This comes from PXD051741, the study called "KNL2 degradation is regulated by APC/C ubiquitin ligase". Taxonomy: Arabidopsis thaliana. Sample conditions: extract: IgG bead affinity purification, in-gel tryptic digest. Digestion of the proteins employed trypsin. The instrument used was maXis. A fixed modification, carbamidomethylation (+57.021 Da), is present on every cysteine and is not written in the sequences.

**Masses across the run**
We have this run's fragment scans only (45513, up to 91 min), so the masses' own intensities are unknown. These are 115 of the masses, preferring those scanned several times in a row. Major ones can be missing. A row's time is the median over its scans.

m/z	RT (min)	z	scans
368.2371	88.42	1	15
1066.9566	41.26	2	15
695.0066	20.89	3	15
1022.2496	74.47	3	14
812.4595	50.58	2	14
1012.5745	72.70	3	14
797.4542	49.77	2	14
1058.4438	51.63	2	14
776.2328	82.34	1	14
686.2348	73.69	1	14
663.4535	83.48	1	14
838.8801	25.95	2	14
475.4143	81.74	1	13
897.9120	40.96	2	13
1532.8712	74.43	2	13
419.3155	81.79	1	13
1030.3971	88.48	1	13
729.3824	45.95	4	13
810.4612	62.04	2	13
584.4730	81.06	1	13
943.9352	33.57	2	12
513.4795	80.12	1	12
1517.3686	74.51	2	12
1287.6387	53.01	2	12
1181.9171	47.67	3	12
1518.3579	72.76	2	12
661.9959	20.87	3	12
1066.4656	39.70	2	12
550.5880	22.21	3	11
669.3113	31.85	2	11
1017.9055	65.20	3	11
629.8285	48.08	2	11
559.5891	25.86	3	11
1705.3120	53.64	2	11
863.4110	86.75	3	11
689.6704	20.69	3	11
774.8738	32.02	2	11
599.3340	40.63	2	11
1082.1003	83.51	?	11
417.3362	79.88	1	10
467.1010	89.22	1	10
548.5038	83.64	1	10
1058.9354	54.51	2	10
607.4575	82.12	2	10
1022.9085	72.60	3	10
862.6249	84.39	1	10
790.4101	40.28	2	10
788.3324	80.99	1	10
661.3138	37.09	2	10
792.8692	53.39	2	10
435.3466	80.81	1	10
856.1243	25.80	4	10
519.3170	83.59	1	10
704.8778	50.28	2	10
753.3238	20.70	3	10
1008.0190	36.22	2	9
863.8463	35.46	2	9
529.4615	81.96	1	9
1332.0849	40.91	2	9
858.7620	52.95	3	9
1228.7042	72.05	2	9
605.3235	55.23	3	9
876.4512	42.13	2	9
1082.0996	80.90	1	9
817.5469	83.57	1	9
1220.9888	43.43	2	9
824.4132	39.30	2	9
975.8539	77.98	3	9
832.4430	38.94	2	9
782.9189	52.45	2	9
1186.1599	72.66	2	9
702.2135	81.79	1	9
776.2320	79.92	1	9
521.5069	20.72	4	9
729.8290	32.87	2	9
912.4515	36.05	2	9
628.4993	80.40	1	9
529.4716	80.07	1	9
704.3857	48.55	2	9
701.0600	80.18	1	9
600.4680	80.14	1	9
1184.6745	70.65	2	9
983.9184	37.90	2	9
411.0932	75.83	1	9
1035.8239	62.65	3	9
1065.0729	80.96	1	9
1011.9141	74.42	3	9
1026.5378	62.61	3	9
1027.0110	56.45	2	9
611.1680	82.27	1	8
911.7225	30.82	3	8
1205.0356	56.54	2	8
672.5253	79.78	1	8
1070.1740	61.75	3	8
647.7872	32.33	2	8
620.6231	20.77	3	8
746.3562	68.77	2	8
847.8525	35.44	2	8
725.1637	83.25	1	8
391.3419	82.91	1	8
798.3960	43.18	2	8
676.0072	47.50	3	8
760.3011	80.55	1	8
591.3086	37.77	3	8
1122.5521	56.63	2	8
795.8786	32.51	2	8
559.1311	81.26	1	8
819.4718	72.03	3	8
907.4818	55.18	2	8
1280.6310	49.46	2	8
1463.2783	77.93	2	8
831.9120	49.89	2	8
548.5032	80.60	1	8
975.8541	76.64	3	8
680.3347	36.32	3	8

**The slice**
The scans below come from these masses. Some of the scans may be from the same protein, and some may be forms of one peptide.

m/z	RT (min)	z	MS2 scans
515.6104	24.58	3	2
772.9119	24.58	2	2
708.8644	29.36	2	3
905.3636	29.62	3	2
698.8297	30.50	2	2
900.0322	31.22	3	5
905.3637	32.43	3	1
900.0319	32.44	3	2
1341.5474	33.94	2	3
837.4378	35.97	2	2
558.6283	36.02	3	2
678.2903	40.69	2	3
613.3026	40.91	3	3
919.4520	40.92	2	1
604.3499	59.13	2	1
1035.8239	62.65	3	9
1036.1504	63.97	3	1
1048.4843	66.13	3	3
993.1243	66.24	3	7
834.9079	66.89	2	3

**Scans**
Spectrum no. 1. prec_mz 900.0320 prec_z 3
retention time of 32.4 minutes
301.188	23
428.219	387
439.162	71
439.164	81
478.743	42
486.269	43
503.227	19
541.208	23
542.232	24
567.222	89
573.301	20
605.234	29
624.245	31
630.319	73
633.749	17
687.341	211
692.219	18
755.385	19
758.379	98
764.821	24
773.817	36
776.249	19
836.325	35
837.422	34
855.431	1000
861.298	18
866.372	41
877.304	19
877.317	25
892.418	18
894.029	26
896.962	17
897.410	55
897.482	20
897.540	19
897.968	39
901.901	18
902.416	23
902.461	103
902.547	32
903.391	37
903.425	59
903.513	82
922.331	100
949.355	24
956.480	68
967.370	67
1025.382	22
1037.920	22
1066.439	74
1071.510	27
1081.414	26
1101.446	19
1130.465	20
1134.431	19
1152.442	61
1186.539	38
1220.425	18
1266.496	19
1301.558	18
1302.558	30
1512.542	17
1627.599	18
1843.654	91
Proposed peptide: M[+15.9949]YQGAGPDMGGAGGMDDDTPAGGSGGAGPK
Estimated confidence: very high, 99%
Also possible: none
From: Heat shock 70 kDa protein 4 (HSP70-4, Q9LHA8)
Annotation: y3 301.188, y11²⁺ 428.219, b3 439.164, y12²⁺ 478.743, y6 486.269, b5-CH4SO 503.227, b5 567.222, y7 573.301, b6 624.245, y8 630.319, y9 687.341, y10 758.379, y18-H2O²⁺ 764.821, y18²⁺ 773.817, b8 836.325, y11-H2O 837.422, y11 855.431, y21²⁺ 866.372, p-H2O³⁺ 894.029, b9-H2O 949.355, y12 956.480, b9 967.370, y24²⁺ 1037.920, y25²⁺ 1066.439, y13 1071.510, b11 1081.414, y27²⁺ 1130.465, b12-H2O 1134.431, b12 1152.442, y14 1186.539, b14 1266.496, y15 1301.558, b16 1512.542, b17 1627.599, b19 1843.654

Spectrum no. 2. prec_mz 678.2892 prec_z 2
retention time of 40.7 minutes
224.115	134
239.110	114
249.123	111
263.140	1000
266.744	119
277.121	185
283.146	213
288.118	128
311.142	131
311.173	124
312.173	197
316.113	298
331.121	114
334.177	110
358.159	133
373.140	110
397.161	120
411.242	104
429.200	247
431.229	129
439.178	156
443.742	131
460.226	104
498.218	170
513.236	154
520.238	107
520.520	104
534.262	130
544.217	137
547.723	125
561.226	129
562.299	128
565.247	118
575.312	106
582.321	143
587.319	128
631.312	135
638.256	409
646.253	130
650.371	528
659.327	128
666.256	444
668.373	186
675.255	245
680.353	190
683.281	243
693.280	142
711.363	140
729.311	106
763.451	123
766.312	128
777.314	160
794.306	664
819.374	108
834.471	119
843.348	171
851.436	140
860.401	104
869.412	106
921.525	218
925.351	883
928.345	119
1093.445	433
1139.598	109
Proposed peptide: SYDYHQMPAPF
Estimated confidence: very high, 99%
Also possible: none
From: AP-4 complex subunit epsilon (At1g31730, Q8L7A9)
Annotation: y2 263.140, y3 334.177, y4 431.229, int(DYHQ) 544.217, a5 638.256, b5 666.256, a6 766.312, b6 794.306, b7 925.351, b9 1093.445

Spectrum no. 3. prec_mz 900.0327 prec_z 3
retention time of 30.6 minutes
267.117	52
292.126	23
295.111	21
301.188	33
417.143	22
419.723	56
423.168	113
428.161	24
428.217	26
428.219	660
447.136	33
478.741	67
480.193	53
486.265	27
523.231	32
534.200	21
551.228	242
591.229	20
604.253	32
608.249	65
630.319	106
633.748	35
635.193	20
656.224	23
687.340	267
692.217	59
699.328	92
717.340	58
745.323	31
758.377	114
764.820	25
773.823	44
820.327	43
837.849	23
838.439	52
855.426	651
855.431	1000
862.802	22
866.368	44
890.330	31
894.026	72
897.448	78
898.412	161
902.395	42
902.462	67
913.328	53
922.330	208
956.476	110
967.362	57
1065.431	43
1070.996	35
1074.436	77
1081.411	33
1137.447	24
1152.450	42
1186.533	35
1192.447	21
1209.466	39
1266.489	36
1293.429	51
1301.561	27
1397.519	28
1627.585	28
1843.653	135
Same precursor as scan 1, but 2 min earlier. A modification may sit on another residue here, which would move the fragments between the two sites. The peaks in common include that scan's y11, y11²⁺, y12, y12²⁺, y14, y15, y18²⁺ and y21²⁺.
Proposed peptide: MYQGAGPDM[+15.9949]GGAGGMDDDTPAGGSGGAGPK
Estimated confidence: very high, 99%
Also possible: none
From: Heat shock 70 kDa protein 4 (HSP70-4, Q9LHA8)
Annotation: a2 267.117, b2 295.111, y3 301.188, int(GPDM[+15.9949]) 417.143, b3 423.168, y11²⁺ 428.219, int(DDDT) 447.136, y12²⁺ 478.741, b4 480.193, y6 486.265, a5 523.231, b5-NH3 534.200, b5 551.228, b6-NH3 591.229, b6 608.249, y8 630.319, y9 687.340, y17²⁺ 745.323, y10 758.377, y18-H2O²⁺ 764.820, y18²⁺ 773.823, b8 820.327, y20²⁺ 837.849, y11 855.431, y21²⁺ 866.368, p-H2O³⁺ 894.026, y12 956.476, b9 967.362, y25-H2O²⁺ 1065.431, y25²⁺ 1074.436, b11 1081.411, b12 1152.450, y14 1186.533, b13-NH3 1192.447, b13 1209.466, b14 1266.489, y15 1301.561, b15 1397.519, b17 1627.585, b19 1843.653

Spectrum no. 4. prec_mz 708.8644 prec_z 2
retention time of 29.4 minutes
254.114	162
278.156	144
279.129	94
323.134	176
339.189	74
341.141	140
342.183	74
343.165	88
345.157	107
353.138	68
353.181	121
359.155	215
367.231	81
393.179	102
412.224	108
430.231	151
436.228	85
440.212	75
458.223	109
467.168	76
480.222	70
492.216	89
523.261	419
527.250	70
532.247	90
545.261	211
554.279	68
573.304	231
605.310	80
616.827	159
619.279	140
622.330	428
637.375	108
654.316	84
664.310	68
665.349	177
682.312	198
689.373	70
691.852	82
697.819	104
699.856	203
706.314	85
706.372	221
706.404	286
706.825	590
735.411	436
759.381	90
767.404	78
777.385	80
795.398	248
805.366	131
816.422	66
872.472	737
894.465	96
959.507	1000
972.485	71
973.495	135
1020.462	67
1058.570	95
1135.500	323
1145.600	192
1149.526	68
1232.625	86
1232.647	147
Proposed peptide: SPSSVSHLVSNFR
Estimated confidence: very high, 99%
Also possible: none
From: AP-4 complex subunit epsilon (At1g31730, Q8L7A9)
Annotation: b3-H2O 254.114, b4-H2O 341.141, b4 359.155, a5 430.231, y3 436.228, b5-H2O 440.212, b5 458.223, y4 523.261, b6-H2O 527.250, b6 545.261, y10²⁺ 573.304, y5-NH3 605.310, y11²⁺ 616.827, y5 622.330, a7 654.316, b7-H2O 664.310, y12²⁺ 665.349, b7 682.312, p-H2O²⁺ 699.856, y6 735.411, a8 767.404, b8-H2O 777.385, b8 795.398, y7 872.472, b9 894.465, y8 959.507, y9 1058.570, y10 1145.600, y11 1232.647

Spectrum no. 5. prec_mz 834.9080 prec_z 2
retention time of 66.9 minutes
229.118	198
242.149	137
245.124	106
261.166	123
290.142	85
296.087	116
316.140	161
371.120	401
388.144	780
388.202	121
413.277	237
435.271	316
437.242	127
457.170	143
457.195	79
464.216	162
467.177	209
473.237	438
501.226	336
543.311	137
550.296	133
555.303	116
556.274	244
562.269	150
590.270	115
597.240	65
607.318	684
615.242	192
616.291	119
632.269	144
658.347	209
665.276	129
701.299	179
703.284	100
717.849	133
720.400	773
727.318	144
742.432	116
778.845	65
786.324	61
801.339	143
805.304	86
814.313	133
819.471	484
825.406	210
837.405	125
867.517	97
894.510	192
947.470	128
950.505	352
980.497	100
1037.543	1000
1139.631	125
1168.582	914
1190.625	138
Proposed peptide: NASDIMSMVLGDLFR
Estimated confidence: very high, 99%
Also possible: none
From: AP-4 complex subunit epsilon (At1g31730, Q8L7A9)
Annotation: int(DI) 229.118, a3 245.124, b4-NH3 371.120, b4 388.144, y3 435.271, a5 473.237, b5 501.226, y4 550.296, y5 607.318, b6-NH3 615.242, b6 632.269, y6 720.400, y7 819.471, y8 950.505, y9 1037.543, y10 1168.582

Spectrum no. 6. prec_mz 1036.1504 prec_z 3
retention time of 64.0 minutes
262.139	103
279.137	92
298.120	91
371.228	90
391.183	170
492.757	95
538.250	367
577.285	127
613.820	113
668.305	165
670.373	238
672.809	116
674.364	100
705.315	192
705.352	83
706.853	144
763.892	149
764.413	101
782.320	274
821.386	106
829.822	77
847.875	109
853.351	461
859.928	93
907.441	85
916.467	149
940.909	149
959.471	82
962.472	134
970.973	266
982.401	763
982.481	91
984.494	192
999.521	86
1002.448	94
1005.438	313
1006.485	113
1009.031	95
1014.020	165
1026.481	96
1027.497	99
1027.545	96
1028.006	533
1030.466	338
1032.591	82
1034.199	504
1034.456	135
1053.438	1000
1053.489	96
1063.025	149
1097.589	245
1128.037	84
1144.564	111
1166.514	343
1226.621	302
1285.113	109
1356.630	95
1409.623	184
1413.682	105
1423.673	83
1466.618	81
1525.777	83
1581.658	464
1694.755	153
Proposed peptide: KIEDAIDQAIEWLDGN[+0.9840]QLAEADEFEDK
Estimated confidence: high, 85%
Also possible: KIEDAIDQAIEWLDGNQ[+0.9840]LAEADEFEDK (very low, 10%)
The fragments leave the site open.
From: Heat shock 70 kDa protein 4 (HSP70-4, Q9LHA8)
Annotation, taking the likeliest candidate: y2 262.139, b3 371.228, y3 391.183, b9²⁺ 492.757, y4 538.250, b11²⁺ 613.820, b6 670.373, y12²⁺ 705.315, b12²⁺ 706.853, y6 782.320, y15²⁺ 847.875, y7 853.351, y16²⁺ 940.909, b17²⁺ 970.973, y8 982.401, b9 984.494, y17²⁺ 1005.438, b18²⁺ 1027.497, p-NH3³⁺ 1030.466, y9 1053.438, b19²⁺ 1063.025, b10 1097.589, y10 1166.514, b11 1226.621, b23²⁺ 1285.113, y12 1409.623, y13 1466.618, b13 1525.777, y14 1581.658, y15 1694.755

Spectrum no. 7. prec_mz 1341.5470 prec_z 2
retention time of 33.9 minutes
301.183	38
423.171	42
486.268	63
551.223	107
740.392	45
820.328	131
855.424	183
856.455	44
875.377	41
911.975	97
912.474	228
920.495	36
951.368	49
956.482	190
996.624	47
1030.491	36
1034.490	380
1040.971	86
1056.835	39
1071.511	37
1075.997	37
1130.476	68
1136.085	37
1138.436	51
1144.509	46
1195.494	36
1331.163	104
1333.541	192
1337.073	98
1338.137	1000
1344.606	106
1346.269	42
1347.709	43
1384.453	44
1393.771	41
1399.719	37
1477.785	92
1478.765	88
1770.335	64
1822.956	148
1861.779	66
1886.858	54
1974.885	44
Against scan 1, the neutral mass is about 15.99 Da lighter. The peaks in common include scan 1's y3, y6, y11, y12, y13 and y27²⁺. Shifted by that mass: that scan's b3 to 423.171, b5 to 551.223, b8 to 820.328, b9 to 951.368.
Proposed peptide: MYQGAGPDMGGAGGMDDDTPAGGSGGAGPK
Estimated confidence: high, 90%
Also possible: none
From: Heat shock 70 kDa protein 4 (HSP70-4, Q9LHA8)
Annotation: y3 301.183, b3 423.171, y6 486.268, b5 551.223, b8 820.328, y11 855.424, b9 951.368, y12 956.482, y13 1071.511, y27²⁺ 1130.476

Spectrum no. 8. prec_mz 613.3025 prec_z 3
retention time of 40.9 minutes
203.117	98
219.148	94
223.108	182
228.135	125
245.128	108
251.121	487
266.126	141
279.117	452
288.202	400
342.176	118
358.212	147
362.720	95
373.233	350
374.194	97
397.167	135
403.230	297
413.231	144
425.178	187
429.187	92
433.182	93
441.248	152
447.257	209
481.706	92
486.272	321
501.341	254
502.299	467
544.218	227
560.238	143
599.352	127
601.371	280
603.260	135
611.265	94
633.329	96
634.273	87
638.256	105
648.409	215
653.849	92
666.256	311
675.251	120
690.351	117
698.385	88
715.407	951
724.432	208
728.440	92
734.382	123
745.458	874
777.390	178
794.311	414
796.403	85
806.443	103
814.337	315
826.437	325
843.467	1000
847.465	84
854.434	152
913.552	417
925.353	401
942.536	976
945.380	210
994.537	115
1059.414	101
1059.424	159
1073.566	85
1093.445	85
Relative to scan 2, this peptide measures about 482.32 Da heavier. The peaks in common include scan 2's b5, b6, b7 and b9. Shifted by that mass: that scan's y2 to 745.458 (y6 here), y4 to 913.552 (y8 here).
Proposed peptide: SYDYHQMPAPFIQIK
Estimated confidence: high, 90%
Also possible: none
From: AP-4 complex subunit epsilon (At1g31730, Q8L7A9)
Annotation: a2 223.108, int(PFI) 358.212, y6²⁺ 373.233, int(HQM) 397.167, int(YHQ) 429.187, int(PFIQ) 486.272, y4 501.341, int(DYHQ) 544.218, int(PFIQI) 599.352, a5 638.256, y5 648.409, b5 666.256, y6-NH3 728.440, y6 745.458, b6 794.311, y8 913.552, b7 925.353, b9 1093.445

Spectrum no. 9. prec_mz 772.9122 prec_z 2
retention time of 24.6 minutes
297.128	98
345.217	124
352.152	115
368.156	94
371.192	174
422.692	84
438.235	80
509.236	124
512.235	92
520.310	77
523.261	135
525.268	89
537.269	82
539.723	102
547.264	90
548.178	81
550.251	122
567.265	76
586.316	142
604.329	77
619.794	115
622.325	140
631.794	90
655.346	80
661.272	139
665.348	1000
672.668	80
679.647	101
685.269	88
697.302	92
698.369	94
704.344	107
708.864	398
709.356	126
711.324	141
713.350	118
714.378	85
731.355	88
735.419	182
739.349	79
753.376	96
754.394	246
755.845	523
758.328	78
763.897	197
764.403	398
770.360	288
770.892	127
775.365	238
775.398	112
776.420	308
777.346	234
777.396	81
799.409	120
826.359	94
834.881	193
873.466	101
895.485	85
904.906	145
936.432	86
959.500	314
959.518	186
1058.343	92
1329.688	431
Against scan 4, this peptide measures about 128.10 Da heavier. Recurring here: that scan's y4, y5, y6, y8 and y12²⁺. Shifted by that mass: scan 4's b5 to 586.316 (b6 here).
Proposed peptide: KSPSSVSHLVSNFR
Estimated confidence: high, 90%
Also possible: none
From: AP-4 complex subunit epsilon (At1g31730, Q8L7A9)
Annotation: int(PSSV) 371.192, y4 523.261, b6 586.316, y5-H2O 604.329, y5 622.325, b7-H2O 655.346, y12²⁺ 665.348, y13²⁺ 708.864, y6 735.419, p-H2O²⁺ 763.897, p-NH3²⁺ 764.403, y8 959.500, y12 1329.688

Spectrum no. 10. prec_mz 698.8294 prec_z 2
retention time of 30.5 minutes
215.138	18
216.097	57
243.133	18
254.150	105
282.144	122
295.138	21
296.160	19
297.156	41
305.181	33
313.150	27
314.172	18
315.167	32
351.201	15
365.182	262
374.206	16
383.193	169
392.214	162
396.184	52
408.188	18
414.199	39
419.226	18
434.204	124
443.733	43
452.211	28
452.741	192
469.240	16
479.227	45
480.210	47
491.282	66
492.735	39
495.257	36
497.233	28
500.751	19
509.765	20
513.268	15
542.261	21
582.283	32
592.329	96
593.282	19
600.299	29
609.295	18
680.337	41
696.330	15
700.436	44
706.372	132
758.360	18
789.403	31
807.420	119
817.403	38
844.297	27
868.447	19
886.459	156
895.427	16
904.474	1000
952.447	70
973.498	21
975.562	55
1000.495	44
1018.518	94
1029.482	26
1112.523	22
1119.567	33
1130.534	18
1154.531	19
Proposed peptide: ELAMGSQGGFGQSK
Estimated confidence: high, 90%
Also possible: none
From: AP-4 complex subunit epsilon (At1g31730, Q8L7A9)
Annotation: a2 215.138, b2 243.133, b3-H2O 296.160, b3 314.172, y8-NH3²⁺ 396.184, y4 419.226, y7 680.337, y9 895.427, y10 952.447, y12 1154.531

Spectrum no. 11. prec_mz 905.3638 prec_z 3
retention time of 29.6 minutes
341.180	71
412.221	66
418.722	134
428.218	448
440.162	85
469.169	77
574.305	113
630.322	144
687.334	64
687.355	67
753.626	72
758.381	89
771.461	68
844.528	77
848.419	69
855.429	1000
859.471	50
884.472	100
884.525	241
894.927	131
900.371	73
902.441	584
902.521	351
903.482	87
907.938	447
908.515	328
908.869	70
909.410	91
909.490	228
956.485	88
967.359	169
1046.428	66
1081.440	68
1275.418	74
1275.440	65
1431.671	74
Proposed peptide: MYQGAGPDM[+15.9949]GGAGGM[+15.9949]DDDTPAGGSGGAGPK
Estimated confidence: very low, 30%
Also possible: M[+15.9949]YQGAGPDMGGAGGM[+15.9949]DDDTPAGGSGGAGPK (very low, 25%)
The fragments leave the site open.
From: Heat shock 70 kDa protein 4 (HSP70-4, Q9LHA8), if the peptide is right
Annotation, taking the likeliest candidate: y5-NH3 412.221, y11²⁺ 428.218, y8 630.322, y9 687.334, y10 758.381, y11 855.429, y12 956.485, b9 967.359

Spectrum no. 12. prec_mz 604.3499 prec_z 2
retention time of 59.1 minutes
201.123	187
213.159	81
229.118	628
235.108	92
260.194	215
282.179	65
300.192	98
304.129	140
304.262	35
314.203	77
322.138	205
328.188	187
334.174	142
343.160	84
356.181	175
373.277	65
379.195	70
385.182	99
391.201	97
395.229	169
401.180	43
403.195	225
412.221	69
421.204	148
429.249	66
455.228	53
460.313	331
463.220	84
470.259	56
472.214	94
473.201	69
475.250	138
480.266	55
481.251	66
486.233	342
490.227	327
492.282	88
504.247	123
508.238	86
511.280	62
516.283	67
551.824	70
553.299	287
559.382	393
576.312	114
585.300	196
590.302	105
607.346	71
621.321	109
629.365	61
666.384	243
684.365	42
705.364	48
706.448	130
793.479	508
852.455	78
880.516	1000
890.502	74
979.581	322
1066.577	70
Proposed peptide: DLVSSFVSILK
Estimated confidence: very high, 99%
Also possible: none
From: AP-4 complex subunit epsilon (At1g31730, Q8L7A9)
Annotation: a2 201.123, int(LV) 213.159, b2 229.118, int(SF) 235.108, y2 260.194, a3 300.192, int(SSF-H2O) 304.129, int(SSF) 322.138, b3 328.188, int(SFV) 334.174, y3 373.277, int(VSSF) 421.204, y4 460.313, y5 559.382, y6 706.448, y7 793.479, y8 880.516, y9 979.581

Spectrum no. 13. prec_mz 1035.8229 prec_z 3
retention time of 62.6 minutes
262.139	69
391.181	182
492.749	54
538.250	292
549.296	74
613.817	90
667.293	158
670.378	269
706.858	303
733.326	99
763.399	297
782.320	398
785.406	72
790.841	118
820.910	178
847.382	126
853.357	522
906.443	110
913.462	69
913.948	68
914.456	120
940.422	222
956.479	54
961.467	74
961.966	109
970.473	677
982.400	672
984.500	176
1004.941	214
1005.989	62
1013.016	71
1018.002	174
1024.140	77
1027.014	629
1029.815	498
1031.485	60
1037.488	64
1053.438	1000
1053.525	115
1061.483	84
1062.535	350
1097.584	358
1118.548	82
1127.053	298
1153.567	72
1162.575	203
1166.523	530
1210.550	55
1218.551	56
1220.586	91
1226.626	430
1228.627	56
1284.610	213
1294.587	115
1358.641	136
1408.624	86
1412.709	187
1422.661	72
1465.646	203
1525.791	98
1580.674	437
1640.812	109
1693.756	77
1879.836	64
Relative to scan 6, this peptide measures about 0.98 Da lighter. Shared peaks include that scan's y2, y3, y4, y6, y7, y8, y9 and y10. Shifted by that mass, divided by the ion's charge: that scan's b17²⁺ to 970.473, b18²⁺ to 1027.014, b19²⁺ to 1062.535, b23²⁺ to 1284.610, y12 to 1408.624.
Proposed peptide: KIEDAIDQAIEWLDGNQLAEADEFEDK
Estimated confidence: very high, 99%
Also possible: none
From: Heat shock 70 kDa protein 4 (HSP70-4, Q9LHA8)
Annotation: y2 262.139, y3 391.181, b9²⁺ 492.749, y4 538.250, b10²⁺ 549.296, b11²⁺ 613.817, y5 667.293, b6 670.378, b12²⁺ 706.858, y13²⁺ 733.326, b13²⁺ 763.399, y6 782.320, b7 785.406, y14²⁺ 790.841, b14²⁺ 820.910, y15²⁺ 847.382, y7 853.357, b16²⁺ 906.443, b8 913.462, y16²⁺ 940.422, b17-H2O²⁺ 961.467, b17-NH3²⁺ 961.966, b17²⁺ 970.473, y8 982.400, b9 984.500, y17²⁺ 1004.941, b18-H2O²⁺ 1018.002, b18²⁺ 1027.014, p-H2O³⁺ 1029.815, y9 1053.438, b19-H2O²⁺ 1053.525, y18²⁺ 1061.483, b19²⁺ 1062.535, b10 1097.584, b20-NH3²⁺ 1118.548, b20²⁺ 1127.053, b21-H2O²⁺ 1153.567, b21²⁺ 1162.575, y10 1166.523, y21²⁺ 1218.551, b11 1226.626, b23²⁺ 1284.610, y11 1294.587, y12 1408.624, b12 1412.709, b25²⁺ 1422.661, y13 1465.646, b13 1525.791, y14 1580.674, b14 1640.812, y15 1693.756, y16 1879.836

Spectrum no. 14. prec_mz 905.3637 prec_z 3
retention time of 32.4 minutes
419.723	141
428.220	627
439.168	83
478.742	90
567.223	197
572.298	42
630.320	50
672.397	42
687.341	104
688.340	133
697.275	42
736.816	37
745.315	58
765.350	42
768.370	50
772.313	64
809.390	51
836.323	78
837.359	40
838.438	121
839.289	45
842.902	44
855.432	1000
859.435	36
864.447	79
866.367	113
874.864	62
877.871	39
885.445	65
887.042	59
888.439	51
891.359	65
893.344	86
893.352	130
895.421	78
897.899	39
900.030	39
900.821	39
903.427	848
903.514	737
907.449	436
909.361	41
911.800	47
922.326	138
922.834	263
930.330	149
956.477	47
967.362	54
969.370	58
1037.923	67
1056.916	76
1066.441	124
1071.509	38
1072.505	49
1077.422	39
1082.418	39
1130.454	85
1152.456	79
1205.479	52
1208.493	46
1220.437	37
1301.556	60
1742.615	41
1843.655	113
Against scan 3, the neutral mass is about 15.99 Da heavier. Recurring here: scan 3's b12, y8, y9, y11, y11²⁺, y12, y12²⁺ and y15. Moved by the same mass: that scan's b3 to 439.168, b5 to 567.223, b8 to 836.323.
Proposed peptide: M[+15.9949]YQGAGPDMGGAGGM[+15.9949]DDDTPAGGSGGAGPK
Estimated confidence: high, 85%
Also possible: M[+15.9949]YQGAGPDM[+15.9949]GGAGGMDDDTPAGGSGGAGPK (very low, 5%)
The fragments leave the site open.
From: Heat shock 70 kDa protein 4 (HSP70-4, Q9LHA8)
Annotation, taking the likeliest candidate: y11²⁺ 428.220, b3 439.168, y12²⁺ 478.742, b5 567.223, y8 630.320, y9 687.341, b8 836.323, y11 855.432, y12 956.477, b9 967.362, y13 1071.509, y13 M+1 1072.505, b12 1152.456, y15 1301.556

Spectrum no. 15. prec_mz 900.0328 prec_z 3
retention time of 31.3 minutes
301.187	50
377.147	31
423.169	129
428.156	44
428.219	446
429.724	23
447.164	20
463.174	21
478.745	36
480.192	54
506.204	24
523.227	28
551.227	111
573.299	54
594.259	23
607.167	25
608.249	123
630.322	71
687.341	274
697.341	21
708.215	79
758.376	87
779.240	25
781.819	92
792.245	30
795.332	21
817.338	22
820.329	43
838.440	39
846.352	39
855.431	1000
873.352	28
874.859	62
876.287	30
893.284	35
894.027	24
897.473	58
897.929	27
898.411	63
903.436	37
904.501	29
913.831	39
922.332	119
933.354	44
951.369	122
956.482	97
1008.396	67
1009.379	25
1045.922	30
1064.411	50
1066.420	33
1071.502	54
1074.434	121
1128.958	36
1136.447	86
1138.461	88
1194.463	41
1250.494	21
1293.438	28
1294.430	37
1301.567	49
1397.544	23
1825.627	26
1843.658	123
Same precursor as scan 3. A modification may sit on another residue here, which would move the fragments between the two sites. The peaks in common include scan 3's y9, y10, y11, y11²⁺, y12, y12²⁺, y15 and y25²⁺.
Proposed peptide: MYQGAGPDMGGAGGM[+15.9949]DDDTPAGGSGGAGPK
Estimated confidence: very high, 99%
Also possible: none
From: Heat shock 70 kDa protein 4 (HSP70-4, Q9LHA8)
Annotation: y3 301.187, b3 423.169, y11²⁺ 428.219, y12²⁺ 478.745, b4 480.192, b5 551.227, y7 573.299, b6 608.249, y8 630.322, y9 687.341, y10 758.376, y18²⁺ 781.819, y19²⁺ 817.338, b8 820.329, y11 855.431, p-H2O³⁺ 894.027, b9-H2O 933.354, b9 951.369, y12 956.482, b10 1008.396, y24²⁺ 1045.922, y13 1071.502, y25²⁺ 1074.434, b12 1136.447, y27²⁺ 1138.461, b14 1250.494, y15 1301.567, b19-H2O 1825.627, b19 1843.658

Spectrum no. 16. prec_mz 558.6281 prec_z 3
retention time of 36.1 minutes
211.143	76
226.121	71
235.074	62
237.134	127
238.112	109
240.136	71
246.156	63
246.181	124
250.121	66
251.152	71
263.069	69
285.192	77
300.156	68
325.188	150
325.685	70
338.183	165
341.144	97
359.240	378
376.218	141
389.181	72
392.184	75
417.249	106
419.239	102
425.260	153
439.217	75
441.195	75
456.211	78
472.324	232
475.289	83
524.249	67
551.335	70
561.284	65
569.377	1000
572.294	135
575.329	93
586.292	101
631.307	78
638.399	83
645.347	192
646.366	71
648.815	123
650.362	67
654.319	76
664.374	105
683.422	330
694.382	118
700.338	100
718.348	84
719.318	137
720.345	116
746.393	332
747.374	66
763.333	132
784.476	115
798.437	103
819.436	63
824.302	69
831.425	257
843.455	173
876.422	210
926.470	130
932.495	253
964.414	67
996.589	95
Proposed peptide: MKELESLCNPIIAR
Estimated confidence: very high, 99%
Also possible: none
From: Heat shock 70 kDa protein 4 (HSP70-4, Q9LHA8)
Annotation: y2 246.156, y5²⁺ 285.192, int(NPI) 325.188, y3 359.240, b3 389.181, y4 472.324, y5 569.377, b5 631.307, y6 683.422, b6-H2O 700.338, b6 718.348, b7 831.425, y7 843.455

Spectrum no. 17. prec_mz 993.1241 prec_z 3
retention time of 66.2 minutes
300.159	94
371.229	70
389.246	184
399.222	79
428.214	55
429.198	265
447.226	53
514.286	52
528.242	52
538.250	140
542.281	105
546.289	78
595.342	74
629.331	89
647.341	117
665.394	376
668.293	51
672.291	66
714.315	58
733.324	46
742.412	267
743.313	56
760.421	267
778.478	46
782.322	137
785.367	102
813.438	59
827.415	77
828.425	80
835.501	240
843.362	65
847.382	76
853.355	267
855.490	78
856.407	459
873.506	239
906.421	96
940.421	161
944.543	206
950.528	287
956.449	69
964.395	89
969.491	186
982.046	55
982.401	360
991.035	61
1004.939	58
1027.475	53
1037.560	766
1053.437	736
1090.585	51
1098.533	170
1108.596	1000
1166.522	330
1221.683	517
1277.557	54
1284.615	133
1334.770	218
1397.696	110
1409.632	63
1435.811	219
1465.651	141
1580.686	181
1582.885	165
Against scan 13, this peptide measures about 128.10 Da lighter. The peaks in common include that scan's y9, y10, y13, y13²⁺, y14, y15²⁺, y16²⁺ and y17²⁺. Moved by the same mass: that scan's b6 to 542.281 (b5 here), b8 to 785.367 (b7 here), b9 to 856.407 (b8 here), b10 to 969.491 (b9 here), b11 to 1098.533 (b10 here).
Proposed peptide: IEDAIDQAIEWLDGNQLAEADEFEDK
Estimated confidence: very high, 99%
Also possible: none
From: Heat shock 70 kDa protein 4 (HSP70-4, Q9LHA8)
Annotation: int(AIDQ) 428.214, b4 429.198, a5 514.286, y4 538.250, b5 542.281, y13²⁺ 733.324, y6 782.322, b7 785.367, y15²⁺ 847.382, y7 853.355, b8 856.407, y16²⁺ 940.421, y8-H2O 964.395, b9 969.491, y8 982.401, y17²⁺ 1004.939, y9 1053.437, b10 1098.533, y10 1166.522, y11-NH3 1277.557, b11 1284.615, b12 1397.696, y13 1465.651, y14 1580.686

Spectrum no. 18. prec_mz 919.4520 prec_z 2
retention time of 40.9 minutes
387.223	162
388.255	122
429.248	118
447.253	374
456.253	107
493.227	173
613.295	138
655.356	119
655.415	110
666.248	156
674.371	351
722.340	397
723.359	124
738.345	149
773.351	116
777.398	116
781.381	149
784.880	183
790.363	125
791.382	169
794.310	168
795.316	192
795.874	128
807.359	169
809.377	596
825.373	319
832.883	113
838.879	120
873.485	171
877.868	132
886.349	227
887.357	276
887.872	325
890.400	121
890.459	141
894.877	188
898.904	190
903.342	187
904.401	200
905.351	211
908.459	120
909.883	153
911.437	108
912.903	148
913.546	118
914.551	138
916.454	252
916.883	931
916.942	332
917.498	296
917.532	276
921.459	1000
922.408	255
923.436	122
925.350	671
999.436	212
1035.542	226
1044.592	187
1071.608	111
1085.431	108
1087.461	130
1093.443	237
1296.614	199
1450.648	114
The same neutral mass as scan 8, in a different charge state and at about the same time. Recurring here: that scan's b5, b6, b7, b9 and y8.
Proposed peptide: SYDYHQMPAPFIQIK
Estimated confidence: high, 90%
Also possible: none
From: AP-4 complex subunit epsilon (At1g31730, Q8L7A9)
Annotation: y3 388.255, y11²⁺ 655.356, b5 666.248, b6 794.310, y8 913.546, b7 925.350, y9 1044.592, b9 1093.443, b12 1450.648

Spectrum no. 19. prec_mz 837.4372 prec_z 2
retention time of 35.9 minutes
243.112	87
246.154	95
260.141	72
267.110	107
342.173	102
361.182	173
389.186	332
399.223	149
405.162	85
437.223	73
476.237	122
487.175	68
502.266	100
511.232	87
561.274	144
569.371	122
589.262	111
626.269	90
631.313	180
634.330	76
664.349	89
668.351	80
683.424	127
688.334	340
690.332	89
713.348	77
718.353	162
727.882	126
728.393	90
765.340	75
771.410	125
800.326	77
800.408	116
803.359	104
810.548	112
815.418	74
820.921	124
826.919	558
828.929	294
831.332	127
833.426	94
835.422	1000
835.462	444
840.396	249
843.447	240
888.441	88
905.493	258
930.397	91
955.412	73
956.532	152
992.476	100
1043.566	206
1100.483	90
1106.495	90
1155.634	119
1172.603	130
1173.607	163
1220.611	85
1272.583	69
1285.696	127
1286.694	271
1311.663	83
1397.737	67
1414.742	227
Same neutral mass as scan 16, at another charge and at about the same time. Recurring here: that scan's b3, b5, b6, y2, y5, y6 and y7.
Proposed peptide: MKELESLCNPIIAR
Estimated confidence: very high, 99%
Also possible: none
From: Heat shock 70 kDa protein 4 (HSP70-4, Q9LHA8)
Annotation: b2-NH3 243.112, y2 246.154, b2 260.141, b3 389.186, b4 502.266, y5 569.371, b5 631.313, y6 683.424, b6 718.353, p-NH3²⁺ 828.929, y7 843.447, y8 956.532, y9 1043.566, y10 1172.603, y10 M+1 1173.607, y11 1285.696, y12-NH3 1397.737, y12 1414.742

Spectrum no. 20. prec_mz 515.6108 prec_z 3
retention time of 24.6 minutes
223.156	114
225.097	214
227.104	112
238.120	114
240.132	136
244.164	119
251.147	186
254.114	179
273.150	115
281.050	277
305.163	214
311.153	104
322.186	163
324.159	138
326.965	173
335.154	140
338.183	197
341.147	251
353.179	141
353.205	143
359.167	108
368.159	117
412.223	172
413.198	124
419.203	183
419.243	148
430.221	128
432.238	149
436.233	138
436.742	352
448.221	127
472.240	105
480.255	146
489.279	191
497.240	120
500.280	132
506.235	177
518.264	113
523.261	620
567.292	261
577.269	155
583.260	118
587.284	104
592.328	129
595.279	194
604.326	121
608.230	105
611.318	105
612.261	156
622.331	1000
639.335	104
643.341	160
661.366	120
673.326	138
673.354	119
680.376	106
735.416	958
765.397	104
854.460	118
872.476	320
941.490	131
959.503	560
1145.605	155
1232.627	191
Same neutral mass as scan 9, at another charge and at about the same time. Shared peaks include that scan's y4, y5, y6 and y8.
Proposed peptide: KSPSSVSHLVSNFR
Estimated confidence: very high, 99%
Also possible: none
From: AP-4 complex subunit epsilon (At1g31730, Q8L7A9)
Annotation: int(SH) 225.097, y2-NH3 305.163, y2 322.186, int(SHL) 338.183, y3-NH3 419.203, y3 436.233, y7²⁺ 436.742, int(VSNF) 448.221, y8²⁺ 480.255, y4-NH3 506.235, y4 523.261, int(PSSVSH) 595.279, y5-H2O 604.326, y5 622.331, b7 673.354, y6 735.416, y7-H2O 854.460, y7 872.476, y8-H2O 941.490, y8 959.503, y10 1145.605, y11 1232.627

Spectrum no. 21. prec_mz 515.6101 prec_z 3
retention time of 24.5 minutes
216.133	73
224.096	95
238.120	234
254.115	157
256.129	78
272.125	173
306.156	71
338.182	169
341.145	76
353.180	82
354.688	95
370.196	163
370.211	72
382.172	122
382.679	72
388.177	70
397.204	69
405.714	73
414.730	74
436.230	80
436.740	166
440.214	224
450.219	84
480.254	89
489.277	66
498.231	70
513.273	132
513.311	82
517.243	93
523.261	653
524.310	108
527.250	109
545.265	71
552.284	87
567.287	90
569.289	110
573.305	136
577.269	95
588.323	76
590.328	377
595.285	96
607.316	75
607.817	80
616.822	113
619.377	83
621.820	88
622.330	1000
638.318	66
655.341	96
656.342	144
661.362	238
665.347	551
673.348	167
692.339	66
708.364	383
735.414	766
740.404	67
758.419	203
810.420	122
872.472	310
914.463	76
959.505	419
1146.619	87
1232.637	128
Same neutral mass as scan 9, in a different charge state and at about the same time. Shared peaks include that scan's y4, y5, y6, y8 and y12²⁺.
Proposed peptide: KSPSSVSHLVSNFR
Estimated confidence: very high, 99%
Also possible: none
From: AP-4 complex subunit epsilon (At1g31730, Q8L7A9)
Annotation: b2 216.133, int(SPS-H2O) 254.115, int(SPS) 272.125, int(SHL) 338.182, y3 436.230, y7²⁺ 436.740, y8²⁺ 480.254, y4 523.261, b6-NH3 569.289, y10²⁺ 573.305, int(PSSVSH) 595.285, y11-H2O²⁺ 607.817, y11²⁺ 616.822, y5 622.330, b7-H2O 655.341, y12-H2O²⁺ 656.342, y12²⁺ 665.347, b7 673.348, y6 735.414, y7 872.472, y8 959.505, y11 1232.637

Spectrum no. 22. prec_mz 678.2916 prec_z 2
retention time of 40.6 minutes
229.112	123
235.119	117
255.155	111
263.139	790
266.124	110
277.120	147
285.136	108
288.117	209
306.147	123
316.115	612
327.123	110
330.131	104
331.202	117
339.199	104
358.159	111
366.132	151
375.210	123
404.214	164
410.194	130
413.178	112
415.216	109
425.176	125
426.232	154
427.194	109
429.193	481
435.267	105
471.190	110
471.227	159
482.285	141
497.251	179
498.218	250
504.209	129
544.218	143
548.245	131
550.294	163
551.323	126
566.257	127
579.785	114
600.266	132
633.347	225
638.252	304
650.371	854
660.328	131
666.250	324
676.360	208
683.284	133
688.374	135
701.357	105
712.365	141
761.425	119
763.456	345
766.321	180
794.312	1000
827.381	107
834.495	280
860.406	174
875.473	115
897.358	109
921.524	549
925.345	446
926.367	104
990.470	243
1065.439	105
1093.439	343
The same precursor as scan 2 and at about the same time. Recurring here: that scan's b5, b6, b7, b9 and y2.
Proposed peptide: SYDYHQMPAPF
Estimated confidence: very high, 99%
Also possible: none
From: AP-4 complex subunit epsilon (At1g31730, Q8L7A9)
Annotation: y2 263.139, b3 366.132, int(DYHQ) 544.218, a5 638.252, b5 666.250, b6 794.312, y7 827.381, a7 897.358, b7 925.345, y8 990.470, a9 1065.439, b9 1093.439

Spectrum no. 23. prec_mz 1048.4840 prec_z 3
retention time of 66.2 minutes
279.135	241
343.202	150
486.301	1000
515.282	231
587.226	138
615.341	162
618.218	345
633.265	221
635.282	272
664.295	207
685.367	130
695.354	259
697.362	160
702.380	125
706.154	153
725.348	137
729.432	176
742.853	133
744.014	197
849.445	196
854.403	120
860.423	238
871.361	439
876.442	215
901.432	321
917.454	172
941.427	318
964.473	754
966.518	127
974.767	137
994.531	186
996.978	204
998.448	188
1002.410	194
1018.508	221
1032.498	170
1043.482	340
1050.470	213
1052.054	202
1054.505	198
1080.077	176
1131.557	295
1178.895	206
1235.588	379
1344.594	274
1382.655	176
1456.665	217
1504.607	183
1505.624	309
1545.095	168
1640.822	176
Proposed peptide: LCDNDPGVMGATLCPLFDLISEDVNSYK
Estimated confidence: high, 90%
Also possible: none
From: AP-4 complex subunit epsilon (At1g31730, Q8L7A9)
Annotation: b5 618.218, y6 725.348, y7 854.403, b8 871.361, y8 941.427, b9 1002.410, y9 1054.505, b13 1344.594, b14 1504.607

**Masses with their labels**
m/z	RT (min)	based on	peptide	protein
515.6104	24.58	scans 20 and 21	KSPSSVSHLVSNFR	At1g31730
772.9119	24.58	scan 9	KSPSSVSHLVSNFR	At1g31730
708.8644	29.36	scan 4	SPSSVSHLVSNFR	At1g31730
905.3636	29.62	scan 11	MYQGAGPDM[+15.9949]GGAGGM[+15.9949]DDDTPAGGSGGAGPK (only a guess)	HSP70-4, if the peptide is right
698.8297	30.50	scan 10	ELAMGSQGGFGQSK	At1g31730
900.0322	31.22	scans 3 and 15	MYQGAGPDM[+15.9949]GGAGGMDDDTPAGGSGGAGPK	HSP70-4
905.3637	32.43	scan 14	M[+15.9949]YQGAGPDMGGAGGM[+15.9949]DDDTPAGGSGGAGPK (site uncertain)	HSP70-4
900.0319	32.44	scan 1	M[+15.9949]YQGAGPDMGGAGGMDDDTPAGGSGGAGPK	HSP70-4
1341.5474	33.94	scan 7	MYQGAGPDMGGAGGMDDDTPAGGSGGAGPK	HSP70-4
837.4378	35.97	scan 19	MKELESLCNPIIAR	HSP70-4
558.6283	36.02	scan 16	MKELESLCNPIIAR	HSP70-4
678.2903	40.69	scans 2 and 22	SYDYHQMPAPF	At1g31730
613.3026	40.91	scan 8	SYDYHQMPAPFIQIK	At1g31730
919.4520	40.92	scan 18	SYDYHQMPAPFIQIK	At1g31730
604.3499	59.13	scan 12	DLVSSFVSILK	At1g31730
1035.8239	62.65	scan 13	KIEDAIDQAIEWLDGNQLAEADEFEDK	HSP70-4
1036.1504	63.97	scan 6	KIEDAIDQAIEWLDGN[+0.9840]QLAEADEFEDK (site uncertain)	HSP70-4
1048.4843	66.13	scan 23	LCDNDPGVMGATLCPLFDLISEDVNSYK	At1g31730
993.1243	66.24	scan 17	IEDAIDQAIEWLDGNQLAEADEFEDK	HSP70-4
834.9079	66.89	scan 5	NASDIMSMVLGDLFR	At1g31730

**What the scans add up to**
- Scans 1, 3, 6, 7, 13, 14, 15, 16, 17 and 19: 4 peptides of Heat shock 70 kDa protein 4 (HSP70-4, Q9LHA8). These scans cover residues 575-645 of its 650 residues. Scan 11 may belong here too.
- Scans 2, 4, 5, 8, 9, 10, 12, 18, 20, 21, 22 and 23: 8 peptides of AP-4 complex subunit epsilon (At1g31730, Q8L7A9). These scans cover residues 10-23, 187-200, 203-241, 251-265 and 279-293 of its 938 residues.